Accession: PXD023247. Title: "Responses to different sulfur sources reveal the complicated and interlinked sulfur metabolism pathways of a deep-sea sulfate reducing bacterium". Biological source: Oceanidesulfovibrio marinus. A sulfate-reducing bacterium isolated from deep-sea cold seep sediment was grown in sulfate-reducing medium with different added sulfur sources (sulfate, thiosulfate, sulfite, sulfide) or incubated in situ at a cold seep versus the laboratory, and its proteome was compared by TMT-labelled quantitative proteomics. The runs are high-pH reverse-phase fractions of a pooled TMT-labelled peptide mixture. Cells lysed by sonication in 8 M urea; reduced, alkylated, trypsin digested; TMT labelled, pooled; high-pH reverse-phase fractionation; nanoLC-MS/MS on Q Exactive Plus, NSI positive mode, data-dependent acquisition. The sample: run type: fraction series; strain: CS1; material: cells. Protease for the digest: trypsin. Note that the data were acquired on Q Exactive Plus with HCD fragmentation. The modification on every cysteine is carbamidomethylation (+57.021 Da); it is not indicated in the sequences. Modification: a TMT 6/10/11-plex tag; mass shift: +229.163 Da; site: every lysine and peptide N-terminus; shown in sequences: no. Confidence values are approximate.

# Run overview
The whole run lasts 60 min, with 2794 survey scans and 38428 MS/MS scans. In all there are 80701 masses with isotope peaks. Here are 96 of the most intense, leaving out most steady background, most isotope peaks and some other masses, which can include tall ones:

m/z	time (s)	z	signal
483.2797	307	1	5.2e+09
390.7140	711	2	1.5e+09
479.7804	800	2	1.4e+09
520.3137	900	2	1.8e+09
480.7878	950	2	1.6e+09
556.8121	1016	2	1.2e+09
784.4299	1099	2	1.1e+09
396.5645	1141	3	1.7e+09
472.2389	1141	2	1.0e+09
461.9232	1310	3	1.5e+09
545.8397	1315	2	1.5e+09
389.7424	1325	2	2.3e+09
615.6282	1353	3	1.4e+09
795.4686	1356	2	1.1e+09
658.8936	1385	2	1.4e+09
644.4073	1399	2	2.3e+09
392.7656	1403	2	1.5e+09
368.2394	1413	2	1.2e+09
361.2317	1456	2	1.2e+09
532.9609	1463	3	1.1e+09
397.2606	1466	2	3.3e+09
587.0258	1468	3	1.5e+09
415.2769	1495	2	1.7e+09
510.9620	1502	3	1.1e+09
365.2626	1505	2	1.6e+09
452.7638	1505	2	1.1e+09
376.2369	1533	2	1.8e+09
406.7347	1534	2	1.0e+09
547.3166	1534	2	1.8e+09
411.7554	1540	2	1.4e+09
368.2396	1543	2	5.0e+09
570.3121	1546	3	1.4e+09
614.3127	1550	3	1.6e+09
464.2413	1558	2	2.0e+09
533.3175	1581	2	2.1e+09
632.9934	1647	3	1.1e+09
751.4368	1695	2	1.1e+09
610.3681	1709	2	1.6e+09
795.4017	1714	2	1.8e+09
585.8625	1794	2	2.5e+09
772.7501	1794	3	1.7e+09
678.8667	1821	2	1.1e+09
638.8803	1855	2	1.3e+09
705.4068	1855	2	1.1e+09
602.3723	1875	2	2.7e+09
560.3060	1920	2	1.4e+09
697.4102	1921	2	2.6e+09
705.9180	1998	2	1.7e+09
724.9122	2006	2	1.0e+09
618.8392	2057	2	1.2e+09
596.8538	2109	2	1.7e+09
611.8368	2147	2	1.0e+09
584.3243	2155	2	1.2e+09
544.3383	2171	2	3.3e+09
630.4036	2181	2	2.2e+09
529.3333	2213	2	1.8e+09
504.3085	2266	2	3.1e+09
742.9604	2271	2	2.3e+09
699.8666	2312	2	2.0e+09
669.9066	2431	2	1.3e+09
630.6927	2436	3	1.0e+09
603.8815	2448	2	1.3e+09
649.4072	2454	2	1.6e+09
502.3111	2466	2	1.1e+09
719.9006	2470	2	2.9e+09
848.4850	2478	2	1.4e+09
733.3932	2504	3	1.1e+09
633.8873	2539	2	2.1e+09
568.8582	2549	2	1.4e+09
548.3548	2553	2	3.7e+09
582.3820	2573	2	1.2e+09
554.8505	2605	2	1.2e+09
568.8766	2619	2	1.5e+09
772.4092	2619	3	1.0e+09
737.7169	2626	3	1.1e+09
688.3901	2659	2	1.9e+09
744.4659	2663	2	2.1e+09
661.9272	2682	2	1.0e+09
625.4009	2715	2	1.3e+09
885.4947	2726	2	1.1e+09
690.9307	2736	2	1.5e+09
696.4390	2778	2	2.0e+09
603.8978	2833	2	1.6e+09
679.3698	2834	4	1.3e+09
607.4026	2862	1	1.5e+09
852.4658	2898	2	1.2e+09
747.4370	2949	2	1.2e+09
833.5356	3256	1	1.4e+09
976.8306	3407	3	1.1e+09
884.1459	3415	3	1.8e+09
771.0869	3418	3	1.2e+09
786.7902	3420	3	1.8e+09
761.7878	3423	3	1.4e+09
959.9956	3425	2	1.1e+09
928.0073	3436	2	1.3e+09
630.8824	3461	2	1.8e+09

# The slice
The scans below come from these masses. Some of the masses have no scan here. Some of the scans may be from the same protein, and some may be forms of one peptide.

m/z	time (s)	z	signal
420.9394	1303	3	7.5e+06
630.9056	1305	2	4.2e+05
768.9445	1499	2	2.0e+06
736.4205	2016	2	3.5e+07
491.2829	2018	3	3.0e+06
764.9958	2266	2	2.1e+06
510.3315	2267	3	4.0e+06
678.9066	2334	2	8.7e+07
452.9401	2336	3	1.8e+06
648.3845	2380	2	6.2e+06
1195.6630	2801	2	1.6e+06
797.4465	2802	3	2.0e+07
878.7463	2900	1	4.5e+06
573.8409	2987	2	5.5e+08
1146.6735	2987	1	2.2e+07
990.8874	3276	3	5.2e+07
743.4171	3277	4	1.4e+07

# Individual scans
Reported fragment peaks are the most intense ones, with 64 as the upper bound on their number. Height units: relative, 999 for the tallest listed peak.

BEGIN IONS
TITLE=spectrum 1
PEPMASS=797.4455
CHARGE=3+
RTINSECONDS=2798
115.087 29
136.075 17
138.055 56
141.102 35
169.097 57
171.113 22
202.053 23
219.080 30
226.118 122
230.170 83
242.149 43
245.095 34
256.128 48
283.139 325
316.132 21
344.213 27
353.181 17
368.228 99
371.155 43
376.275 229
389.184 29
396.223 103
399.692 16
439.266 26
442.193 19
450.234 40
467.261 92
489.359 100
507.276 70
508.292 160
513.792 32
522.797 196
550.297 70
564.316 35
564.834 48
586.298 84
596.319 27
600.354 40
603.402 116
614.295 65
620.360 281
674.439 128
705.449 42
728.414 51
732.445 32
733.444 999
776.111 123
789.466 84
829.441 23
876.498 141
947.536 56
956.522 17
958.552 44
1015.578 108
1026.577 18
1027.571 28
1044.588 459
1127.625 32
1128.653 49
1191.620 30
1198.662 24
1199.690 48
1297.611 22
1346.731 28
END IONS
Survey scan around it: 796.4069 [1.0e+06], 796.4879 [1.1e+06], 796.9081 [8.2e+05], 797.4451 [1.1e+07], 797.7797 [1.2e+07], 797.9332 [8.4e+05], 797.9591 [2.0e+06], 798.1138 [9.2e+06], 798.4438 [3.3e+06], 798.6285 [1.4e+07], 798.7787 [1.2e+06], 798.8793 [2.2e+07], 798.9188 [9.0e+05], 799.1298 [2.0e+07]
Interpreted peaks:
376.275 → y1
489.359 → y2
603.402 → y3
674.439 → y4
789.466 → y5
876.498 → y6
947.536 → y7
1044.588 → y8
522.797 → y8++
1191.620 → y9
596.319 → y9++
829.441 → y14++
344.213 → b1
507.276 → b2
620.360 → b3
733.444 → b4
958.552 → b6
1015.578 → b7
1128.653 → b8
1199.690 → b9
1346.731 → b10
1026.577 → y8-H2O
513.792 → y8-H2O++
1127.625 → y9-CH4SO
564.316 → y9-CH4SO++
1198.662 → y10-CH4SO
705.449 → a4
776.111 → prec-CH4SO+++
141.102 → internal PA-CO
169.097 → internal PA
171.113 → internal GL
219.080 → internal AM(+15.99)
226.118 → internal PQ
242.149 → internal GLA
245.095 → internal M(+15.99)P
256.128 → internal PAS
283.139 → internal PQG
316.132 → internal AM(+15.99)P
371.155 → internal PASD
389.184 → internal GLAM(+15.99)
396.223 → internal IPQG
442.193 → internal PASDA
467.261 → internal PQGLA
614.295 → internal PQGLAM(+15.99)
136.075 → imm Y
230.170 → tag ion
Possible peptides:
1) NYLIPQGLAM(+15.99)PASDANLK - firm
From: Large ribosomal subunit protein bL9 (rplI, A0ABX6NK14)

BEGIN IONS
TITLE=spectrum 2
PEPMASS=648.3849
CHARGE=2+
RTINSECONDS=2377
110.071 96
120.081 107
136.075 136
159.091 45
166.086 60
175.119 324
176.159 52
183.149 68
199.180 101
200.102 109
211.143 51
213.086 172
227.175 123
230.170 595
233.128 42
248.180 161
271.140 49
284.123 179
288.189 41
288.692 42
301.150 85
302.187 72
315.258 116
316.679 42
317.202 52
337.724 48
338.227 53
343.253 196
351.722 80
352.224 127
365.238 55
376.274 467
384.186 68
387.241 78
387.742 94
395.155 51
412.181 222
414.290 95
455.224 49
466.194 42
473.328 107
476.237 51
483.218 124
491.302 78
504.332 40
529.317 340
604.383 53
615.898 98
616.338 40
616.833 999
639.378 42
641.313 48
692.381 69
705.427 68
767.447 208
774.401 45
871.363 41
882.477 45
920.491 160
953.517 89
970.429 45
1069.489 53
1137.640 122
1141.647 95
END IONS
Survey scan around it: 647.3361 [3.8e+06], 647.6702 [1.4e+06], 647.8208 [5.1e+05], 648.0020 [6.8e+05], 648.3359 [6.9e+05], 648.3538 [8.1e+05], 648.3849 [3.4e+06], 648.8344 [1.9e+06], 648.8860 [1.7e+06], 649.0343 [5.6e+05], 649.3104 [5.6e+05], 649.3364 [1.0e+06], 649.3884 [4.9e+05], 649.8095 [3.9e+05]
Interpreted peaks:
376.274 → y1
491.302 → y2
604.383 → y3
767.447 → y4
882.477 → y5
953.517 → y6
343.253 → b1
414.290 → b2
529.317 → b3
692.381 → b4
920.491 → b6
315.258 → a1
639.378 → prec-H2O++
136.075 → imm Y
230.170 → tag ion
Possible peptides:
1) LADYLDK - firm
From: PTS sugar transporter subunit IIA (DQK91_20895, A0A6P1ZDZ3)

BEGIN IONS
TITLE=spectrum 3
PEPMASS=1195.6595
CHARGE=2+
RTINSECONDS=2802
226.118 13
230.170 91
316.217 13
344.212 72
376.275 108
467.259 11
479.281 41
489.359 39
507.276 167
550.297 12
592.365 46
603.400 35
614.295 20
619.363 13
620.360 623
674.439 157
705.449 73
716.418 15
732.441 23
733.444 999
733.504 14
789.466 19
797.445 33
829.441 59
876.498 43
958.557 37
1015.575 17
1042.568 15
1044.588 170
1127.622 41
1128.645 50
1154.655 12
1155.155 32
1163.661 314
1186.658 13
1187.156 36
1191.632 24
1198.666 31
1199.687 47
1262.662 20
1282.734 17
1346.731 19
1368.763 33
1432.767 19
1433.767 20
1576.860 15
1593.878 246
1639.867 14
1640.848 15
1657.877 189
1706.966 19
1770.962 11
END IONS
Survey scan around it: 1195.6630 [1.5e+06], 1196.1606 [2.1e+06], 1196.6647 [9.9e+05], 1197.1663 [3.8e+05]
Same neutral mass as scan 1, in a different charge state and at about the same time. The peaks in common include that scan's y2, y3, y4, y5, y6, y8, y9 and y14++.
Interpreted peaks:
376.275 → y1
489.359 → y2
603.400 → y3
674.439 → y4
789.466 → y5
876.498 → y6
1044.588 → y8
1191.632 → y9
1262.662 → y10
1432.767 → y12
1657.877 → y14
829.441 → y14++
1770.962 → y15
344.212 → b1
507.276 → b2
620.360 → b3
733.444 → b4
958.557 → b6
1015.575 → b7
1199.687 → b9
1346.731 → b10
1127.622 → y9-CH4SO
1198.666 → y10-CH4SO
1368.763 → y12-CH4SO
1593.878 → y14-CH4SO
1639.867 → y14-H2O
1640.848 → y14-NH3
797.445 → y14-CH4SO++
1706.966 → y15-CH4SO
716.418 → b4-NH3
1282.734 → b10-CH4SO
316.217 → a1
479.281 → a2
592.365 → a3
705.449 → a4
1163.661 → prec-CH4SO++
1186.658 → prec-H2O++
1187.156 → prec-NH3++
226.118 → internal PQ
467.259 → internal PQGLA
614.295 → internal PQGLAM(+15.99)
230.170 → tag ion
1433.767 → y12 13C
Possible peptides:
1) NYLIPQGLAM(+15.99)PASDANLK - firm
From: Large ribosomal subunit protein bL9 (rplI, A0ABX6NK14)

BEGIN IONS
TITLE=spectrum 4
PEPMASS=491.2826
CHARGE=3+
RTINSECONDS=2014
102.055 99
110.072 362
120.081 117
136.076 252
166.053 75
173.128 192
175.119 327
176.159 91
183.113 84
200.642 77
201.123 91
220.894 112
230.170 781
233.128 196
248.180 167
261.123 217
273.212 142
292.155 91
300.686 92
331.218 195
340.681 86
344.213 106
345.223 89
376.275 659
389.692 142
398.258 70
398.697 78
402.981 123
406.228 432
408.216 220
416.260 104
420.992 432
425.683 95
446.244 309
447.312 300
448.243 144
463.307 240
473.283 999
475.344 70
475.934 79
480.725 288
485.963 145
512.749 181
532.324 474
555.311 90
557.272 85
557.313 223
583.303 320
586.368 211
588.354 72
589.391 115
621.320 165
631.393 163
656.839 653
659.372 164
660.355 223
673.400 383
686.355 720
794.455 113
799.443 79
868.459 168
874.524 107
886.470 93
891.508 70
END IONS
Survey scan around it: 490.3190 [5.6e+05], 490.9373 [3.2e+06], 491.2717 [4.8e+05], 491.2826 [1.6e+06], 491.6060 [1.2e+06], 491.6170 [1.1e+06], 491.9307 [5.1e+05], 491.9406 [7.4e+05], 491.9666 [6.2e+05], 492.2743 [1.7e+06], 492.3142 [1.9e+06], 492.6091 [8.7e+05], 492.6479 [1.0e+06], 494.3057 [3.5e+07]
Interpreted peaks:
175.119 → y1
345.223 → y3
416.260 → y4
473.283 → y5
586.368 → y6
673.400 → y7
331.218 → b1
557.313 → b3
686.355 → b4
799.443 → b5
886.470 → b6
868.459 → b6-H2O
102.055 → imm E
230.170 → tag ion
Possible peptides:
1) TPEEISIGAVAR - firm
From: Rrf2 family transcriptional regulator (DQK91_07405, A0A6P1ZJP3)

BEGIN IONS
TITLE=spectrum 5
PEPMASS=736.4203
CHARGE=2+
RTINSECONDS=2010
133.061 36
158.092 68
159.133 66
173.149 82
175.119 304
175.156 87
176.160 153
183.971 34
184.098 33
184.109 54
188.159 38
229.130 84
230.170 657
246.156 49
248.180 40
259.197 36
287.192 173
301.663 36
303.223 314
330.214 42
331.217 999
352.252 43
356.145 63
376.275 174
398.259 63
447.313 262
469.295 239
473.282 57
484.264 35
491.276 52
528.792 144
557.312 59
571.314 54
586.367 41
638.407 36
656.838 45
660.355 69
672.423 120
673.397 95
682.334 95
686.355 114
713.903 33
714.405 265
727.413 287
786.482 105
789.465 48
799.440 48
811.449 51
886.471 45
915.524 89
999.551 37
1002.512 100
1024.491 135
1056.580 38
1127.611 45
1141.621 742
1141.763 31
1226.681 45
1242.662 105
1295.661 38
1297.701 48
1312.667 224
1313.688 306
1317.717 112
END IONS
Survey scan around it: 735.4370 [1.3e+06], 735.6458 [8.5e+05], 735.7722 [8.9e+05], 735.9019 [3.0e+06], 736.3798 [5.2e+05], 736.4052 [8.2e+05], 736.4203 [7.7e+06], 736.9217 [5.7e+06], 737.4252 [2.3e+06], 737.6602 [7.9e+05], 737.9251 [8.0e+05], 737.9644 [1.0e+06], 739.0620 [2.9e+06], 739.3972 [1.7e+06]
Same neutral mass as scan 4, in a different charge state and at about the same time. Shared peaks include scan 4's b3, b4, b5, b6, y1, y5, y6 and y7.
Interpreted peaks:
175.119 → y1
246.156 → y2
473.282 → y5
586.367 → y6
673.397 → y7
786.482 → y8
915.524 → y9
1141.621 → y11
571.314 → y11++
331.217 → b1
557.312 → b3
686.355 → b4
799.440 → b5
886.471 → b6
999.551 → b7
1056.580 → b8
1127.611 → b9
1226.681 → b10
158.092 → y1-NH3
229.130 → y2-NH3
303.223 → a1
727.413 → prec-H2O++
356.145 → internal PEE
230.170 → tag ion
Possible peptides:
1) TPEEISIGAVAR - firm
From: Rrf2 family transcriptional regulator (DQK91_07405, A0A6P1ZJP3)

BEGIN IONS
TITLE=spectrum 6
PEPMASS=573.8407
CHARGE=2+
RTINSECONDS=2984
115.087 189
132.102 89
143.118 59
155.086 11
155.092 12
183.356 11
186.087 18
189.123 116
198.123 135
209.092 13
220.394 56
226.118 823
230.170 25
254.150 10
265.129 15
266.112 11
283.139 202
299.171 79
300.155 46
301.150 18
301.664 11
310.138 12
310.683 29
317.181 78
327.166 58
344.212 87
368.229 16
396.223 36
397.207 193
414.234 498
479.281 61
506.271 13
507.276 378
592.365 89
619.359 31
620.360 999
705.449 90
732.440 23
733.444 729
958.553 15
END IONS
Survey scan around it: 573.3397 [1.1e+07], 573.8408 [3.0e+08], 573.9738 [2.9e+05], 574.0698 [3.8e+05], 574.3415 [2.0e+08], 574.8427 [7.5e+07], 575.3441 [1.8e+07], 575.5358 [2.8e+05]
Relative to scan 3, the neutral mass is about 1243.64 Da lighter. Shared peaks include scan 3's b1, b2, b3, b4 and b6. Moved by the same mass: that scan's y12 to 189.123 (y2 here), y14 to 414.234 (y4 here).
Interpreted peaks:
132.102 → y1
189.123 → y2
317.181 → y3
414.234 → y4
344.212 → b1
507.276 → b2
620.360 → b3
733.444 → b4
958.553 → b6
299.171 → y3-H2O
300.155 → y3-NH3
396.223 → y4-H2O
397.207 → y4-NH3
479.281 → a2
592.365 → a3
705.449 → a4
186.087 → internal QG
198.123 → internal PQ-CO
226.118 → internal PQ
283.139 → internal PQG
230.170 → tag ion
Possible peptides:
1) NYLIPQGL - firm
From: Large ribosomal subunit protein bL9 (rplI, A0ABX6NK14)

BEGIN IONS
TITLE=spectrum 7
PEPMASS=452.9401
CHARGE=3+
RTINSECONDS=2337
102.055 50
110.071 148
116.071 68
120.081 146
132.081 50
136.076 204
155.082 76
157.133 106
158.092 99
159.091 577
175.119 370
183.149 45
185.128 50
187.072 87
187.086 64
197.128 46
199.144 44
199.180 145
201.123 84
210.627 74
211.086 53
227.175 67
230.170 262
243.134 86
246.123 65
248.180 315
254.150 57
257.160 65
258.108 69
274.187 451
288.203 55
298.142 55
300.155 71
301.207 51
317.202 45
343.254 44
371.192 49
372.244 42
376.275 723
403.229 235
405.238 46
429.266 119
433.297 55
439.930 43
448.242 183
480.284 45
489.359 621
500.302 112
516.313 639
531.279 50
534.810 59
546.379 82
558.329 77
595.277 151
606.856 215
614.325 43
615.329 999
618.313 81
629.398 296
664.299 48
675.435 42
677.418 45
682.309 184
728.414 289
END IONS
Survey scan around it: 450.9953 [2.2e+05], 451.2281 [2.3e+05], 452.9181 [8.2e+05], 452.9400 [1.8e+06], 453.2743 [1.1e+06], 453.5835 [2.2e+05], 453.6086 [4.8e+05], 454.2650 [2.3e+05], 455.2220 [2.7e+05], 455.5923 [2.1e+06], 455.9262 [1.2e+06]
Interpreted peaks:
175.119 → y1
274.187 → y2
403.229 → y3
516.313 → y4
629.398 → y5
301.207 → b1
372.244 → b2
429.266 → b3
500.302 → b4
615.329 → b5
728.414 → b6
158.092 → y1-NH3
257.160 → y2-NH3
300.155 → internal ADI
102.055 → imm E
230.170 → tag ion
Possible peptides:
1) AAGADIIIEVR - firm
From: Large ribosomal subunit protein bL9 (rplI, A0ABX6NK14)

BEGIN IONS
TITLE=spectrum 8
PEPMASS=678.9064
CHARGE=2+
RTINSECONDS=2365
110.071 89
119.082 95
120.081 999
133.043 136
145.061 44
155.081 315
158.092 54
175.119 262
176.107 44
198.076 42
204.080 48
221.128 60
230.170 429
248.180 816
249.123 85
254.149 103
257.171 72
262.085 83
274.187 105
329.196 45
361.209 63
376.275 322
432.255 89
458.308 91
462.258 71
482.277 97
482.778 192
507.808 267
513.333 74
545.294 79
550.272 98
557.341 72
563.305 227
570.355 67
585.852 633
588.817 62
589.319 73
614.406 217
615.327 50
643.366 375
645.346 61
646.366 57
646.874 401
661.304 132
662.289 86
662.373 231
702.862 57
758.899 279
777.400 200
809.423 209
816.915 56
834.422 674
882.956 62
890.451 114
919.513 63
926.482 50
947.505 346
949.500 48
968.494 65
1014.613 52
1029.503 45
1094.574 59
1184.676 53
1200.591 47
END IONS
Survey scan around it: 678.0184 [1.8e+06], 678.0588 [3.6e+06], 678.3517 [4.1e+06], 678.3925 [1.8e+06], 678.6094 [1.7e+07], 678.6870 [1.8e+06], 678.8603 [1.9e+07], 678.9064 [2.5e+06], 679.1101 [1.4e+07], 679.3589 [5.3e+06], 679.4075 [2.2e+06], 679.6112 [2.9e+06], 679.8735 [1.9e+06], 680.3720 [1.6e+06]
Same neutral mass as scan 7, in a different charge state and at about the same time. Recurring here: scan 7's b5, y1 and y2.
Interpreted peaks:
175.119 → y1
274.187 → y2
615.327 → b5
158.092 → y1-NH3
230.170 → tag ion
Possible peptides:
1) AAGADIIIEVR - good
From: Large ribosomal subunit protein bL9 (rplI, A0ABX6NK14)

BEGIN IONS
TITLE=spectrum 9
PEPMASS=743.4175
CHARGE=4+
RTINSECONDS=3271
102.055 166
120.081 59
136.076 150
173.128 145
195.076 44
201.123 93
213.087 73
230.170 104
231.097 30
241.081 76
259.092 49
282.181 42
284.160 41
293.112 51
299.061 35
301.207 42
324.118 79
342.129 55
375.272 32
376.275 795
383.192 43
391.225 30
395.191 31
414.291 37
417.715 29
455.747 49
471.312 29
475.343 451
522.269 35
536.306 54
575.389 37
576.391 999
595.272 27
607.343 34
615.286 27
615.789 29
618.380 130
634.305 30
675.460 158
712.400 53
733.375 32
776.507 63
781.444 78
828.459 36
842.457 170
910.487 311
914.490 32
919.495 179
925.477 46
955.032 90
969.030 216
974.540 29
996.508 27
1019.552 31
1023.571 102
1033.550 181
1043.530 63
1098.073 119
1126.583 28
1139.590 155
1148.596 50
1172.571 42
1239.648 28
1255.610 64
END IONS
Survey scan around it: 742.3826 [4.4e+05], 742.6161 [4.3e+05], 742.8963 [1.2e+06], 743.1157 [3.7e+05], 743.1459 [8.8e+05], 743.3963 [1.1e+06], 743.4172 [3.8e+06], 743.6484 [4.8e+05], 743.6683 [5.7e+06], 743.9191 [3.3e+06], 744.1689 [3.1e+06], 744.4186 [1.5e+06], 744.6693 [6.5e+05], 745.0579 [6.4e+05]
Interpreted peaks:
376.275 → y1
475.343 → y2
576.391 → y3
675.460 → y4
776.507 → y5
974.540 → y15++
301.207 → b1
414.291 → b2
471.312 → b3
618.380 → b4
781.444 → b5
910.487 → b6
1023.571 → b7
712.400 → b10++
842.457 → b12++
919.495 → b14++
969.030 → b15++
1033.550 → b16++
1098.073 → b17++
1148.596 → b18++
1139.590 → b18-H2O++
1239.648 → b20-H2O++
173.128 → internal TV-CO
201.123 → internal TV
213.087 → internal ET-H2O
231.097 → internal ET
241.081 → internal EE-H2O
259.092 → internal EE
293.112 → internal YE
383.192 → internal PGVE
102.055 → imm E
120.081 → imm F
136.076 → imm Y
230.170 → tag ion
Possible peptides:
1) ALGFYEIPFRPYPGVEETVTVK - firm
From: Large ribosomal subunit protein bL9 (rplI, A0ABX6NK14)

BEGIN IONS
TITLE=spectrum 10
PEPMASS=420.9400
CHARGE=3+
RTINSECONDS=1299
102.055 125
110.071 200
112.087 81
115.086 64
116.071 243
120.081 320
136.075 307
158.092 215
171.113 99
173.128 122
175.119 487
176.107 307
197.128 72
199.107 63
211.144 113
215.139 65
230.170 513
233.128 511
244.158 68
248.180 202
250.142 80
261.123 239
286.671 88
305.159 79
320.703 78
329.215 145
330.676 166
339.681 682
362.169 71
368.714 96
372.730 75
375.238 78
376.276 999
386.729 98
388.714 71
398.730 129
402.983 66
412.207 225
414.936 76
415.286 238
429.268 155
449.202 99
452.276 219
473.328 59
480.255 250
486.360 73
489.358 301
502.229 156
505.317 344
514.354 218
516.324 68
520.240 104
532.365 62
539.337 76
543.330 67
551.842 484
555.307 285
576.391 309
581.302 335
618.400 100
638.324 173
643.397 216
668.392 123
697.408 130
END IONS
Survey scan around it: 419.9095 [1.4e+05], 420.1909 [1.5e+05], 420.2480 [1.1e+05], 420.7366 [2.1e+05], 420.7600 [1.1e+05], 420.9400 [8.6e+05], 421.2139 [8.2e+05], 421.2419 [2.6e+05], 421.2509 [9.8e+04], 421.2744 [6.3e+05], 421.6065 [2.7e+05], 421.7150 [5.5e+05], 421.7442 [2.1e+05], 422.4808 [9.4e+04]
Interpreted peaks:
376.276 → y1
489.358 → y2
576.391 → y3
286.671 → b3++
386.729 → b5++
429.268 → y6-H2O++
555.307 → b3-NH3
668.392 → b4-NH3
414.936 → prec-H2O+++
102.055 → imm E
112.087 → imm R-NH3
230.170 → tag ion
Possible peptides:
1) REGISLK - firm
From: Rrf2 family transcriptional regulator (DQK91_07405, A0A6P1ZJP3)

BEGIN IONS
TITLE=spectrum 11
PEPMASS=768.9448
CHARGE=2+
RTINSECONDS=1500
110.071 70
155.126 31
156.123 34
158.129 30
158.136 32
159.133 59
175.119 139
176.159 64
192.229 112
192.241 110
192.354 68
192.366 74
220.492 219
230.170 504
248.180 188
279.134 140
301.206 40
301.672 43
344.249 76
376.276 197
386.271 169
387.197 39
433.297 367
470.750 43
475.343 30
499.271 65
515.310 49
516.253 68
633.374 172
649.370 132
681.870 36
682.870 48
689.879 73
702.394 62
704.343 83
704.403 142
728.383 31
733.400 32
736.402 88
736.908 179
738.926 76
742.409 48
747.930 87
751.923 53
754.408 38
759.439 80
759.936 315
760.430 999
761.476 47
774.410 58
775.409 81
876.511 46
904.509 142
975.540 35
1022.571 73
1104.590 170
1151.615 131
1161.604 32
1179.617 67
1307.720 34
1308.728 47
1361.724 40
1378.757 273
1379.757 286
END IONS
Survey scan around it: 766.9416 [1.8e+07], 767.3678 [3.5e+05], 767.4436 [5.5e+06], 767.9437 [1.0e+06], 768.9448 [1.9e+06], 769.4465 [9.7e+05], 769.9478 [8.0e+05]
Interpreted peaks:
376.276 → y1
433.297 → y2
633.374 → y4
1022.571 → y7
1151.615 → y8
386.271 → b1
515.310 → b2
904.509 → b5
975.540 → b6
1104.590 → b7
1161.604 → b8
876.511 → a5
759.936 → prec-H2O++
760.430 → prec-NH3++
230.170 → tag ion
Possible peptides:
1) REFLEAEGK - firm
From: PTS sugar transporter subunit IIA (DQK91_20895, A0A6P1ZDZ3)

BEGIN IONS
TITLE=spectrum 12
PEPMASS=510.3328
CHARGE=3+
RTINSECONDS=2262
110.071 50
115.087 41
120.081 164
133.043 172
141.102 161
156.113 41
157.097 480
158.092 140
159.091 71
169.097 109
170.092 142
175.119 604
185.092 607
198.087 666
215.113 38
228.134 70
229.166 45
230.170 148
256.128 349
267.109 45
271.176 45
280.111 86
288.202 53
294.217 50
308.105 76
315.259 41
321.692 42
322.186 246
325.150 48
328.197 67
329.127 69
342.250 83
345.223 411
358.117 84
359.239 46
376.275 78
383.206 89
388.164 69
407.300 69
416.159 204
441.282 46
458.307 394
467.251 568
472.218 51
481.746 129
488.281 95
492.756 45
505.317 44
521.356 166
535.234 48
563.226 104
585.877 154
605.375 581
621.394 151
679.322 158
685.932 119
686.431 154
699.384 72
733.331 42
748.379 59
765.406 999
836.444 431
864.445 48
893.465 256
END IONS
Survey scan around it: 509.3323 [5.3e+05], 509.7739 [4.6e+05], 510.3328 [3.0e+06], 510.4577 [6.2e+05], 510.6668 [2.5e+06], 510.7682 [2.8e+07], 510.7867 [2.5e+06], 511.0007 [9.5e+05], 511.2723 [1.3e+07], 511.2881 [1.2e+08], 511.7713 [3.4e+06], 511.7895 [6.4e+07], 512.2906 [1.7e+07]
Interpreted peaks:
175.119 → y1
288.202 → y2
359.239 → y3
488.281 → y4
294.217 → b1++
407.300 → b3++
521.356 → b5++
585.877 → b6++
621.394 → b7++
158.092 → y1-NH3
271.176 → y2-NH3
342.250 → b2-NH3++
230.170 → tag ion
Possible peptides:
1) KLLLDEAIR - firm
From: Large ribosomal subunit protein bL9 (rplI, A0ABX6NK14)

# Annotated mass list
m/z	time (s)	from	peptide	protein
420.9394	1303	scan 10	REGISLK	Rrf2 family transcriptional regulator (A0A6P1ZJP3)
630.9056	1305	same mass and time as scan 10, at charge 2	REGISLK	Rrf2 family transcriptional regulator (A0A6P1ZJP3)
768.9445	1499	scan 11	REFLEAEGK	PTS sugar transporter subunit IIA (A0A6P1ZDZ3)
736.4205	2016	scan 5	TPEEISIGAVAR	Rrf2 family transcriptional regulator (A0A6P1ZJP3)
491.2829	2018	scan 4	TPEEISIGAVAR	Rrf2 family transcriptional regulator (A0A6P1ZJP3)
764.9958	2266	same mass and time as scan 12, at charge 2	KLLLDEAIR	rplI
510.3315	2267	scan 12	KLLLDEAIR	rplI
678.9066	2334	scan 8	AAGADIIIEVR	rplI
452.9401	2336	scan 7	AAGADIIIEVR	rplI
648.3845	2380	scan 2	LADYLDK	PTS sugar transporter subunit IIA (A0A6P1ZDZ3)
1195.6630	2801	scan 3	NYLIPQGLAM(+15.99)PASDANLK	rplI
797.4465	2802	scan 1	NYLIPQGLAM(+15.99)PASDANLK	rplI
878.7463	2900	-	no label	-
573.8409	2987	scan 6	NYLIPQGL	rplI
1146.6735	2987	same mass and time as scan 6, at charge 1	NYLIPQGL	rplI
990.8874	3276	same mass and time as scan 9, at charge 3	ALGFYEIPFRPYPGVEETVTVK	rplI
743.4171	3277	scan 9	ALGFYEIPFRPYPGVEETVTVK	rplI

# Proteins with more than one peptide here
- Scans 1, 3, 6, 7, 8, 9 and 12: 5 peptides of Large ribosomal subunit protein bL9 (rplI, A0ABX6NK14). These scans cover residues 28-45, 72-82 and 117-147 of its 216 residues.
- Scans 2 and 11: 2 peptides of PTS sugar transporter subunit IIA (DQK91_20895, A0A6P1ZDZ3). These scans cover residues 3-9 and 131-139 of its 149 residues.
- Scans 4, 5 and 10: 2 peptides of Rrf2 family transcriptional regulator (DQK91_07405, A0A6P1ZJP3). These scans cover residues 34-40 and 70-81 of its 145 residues.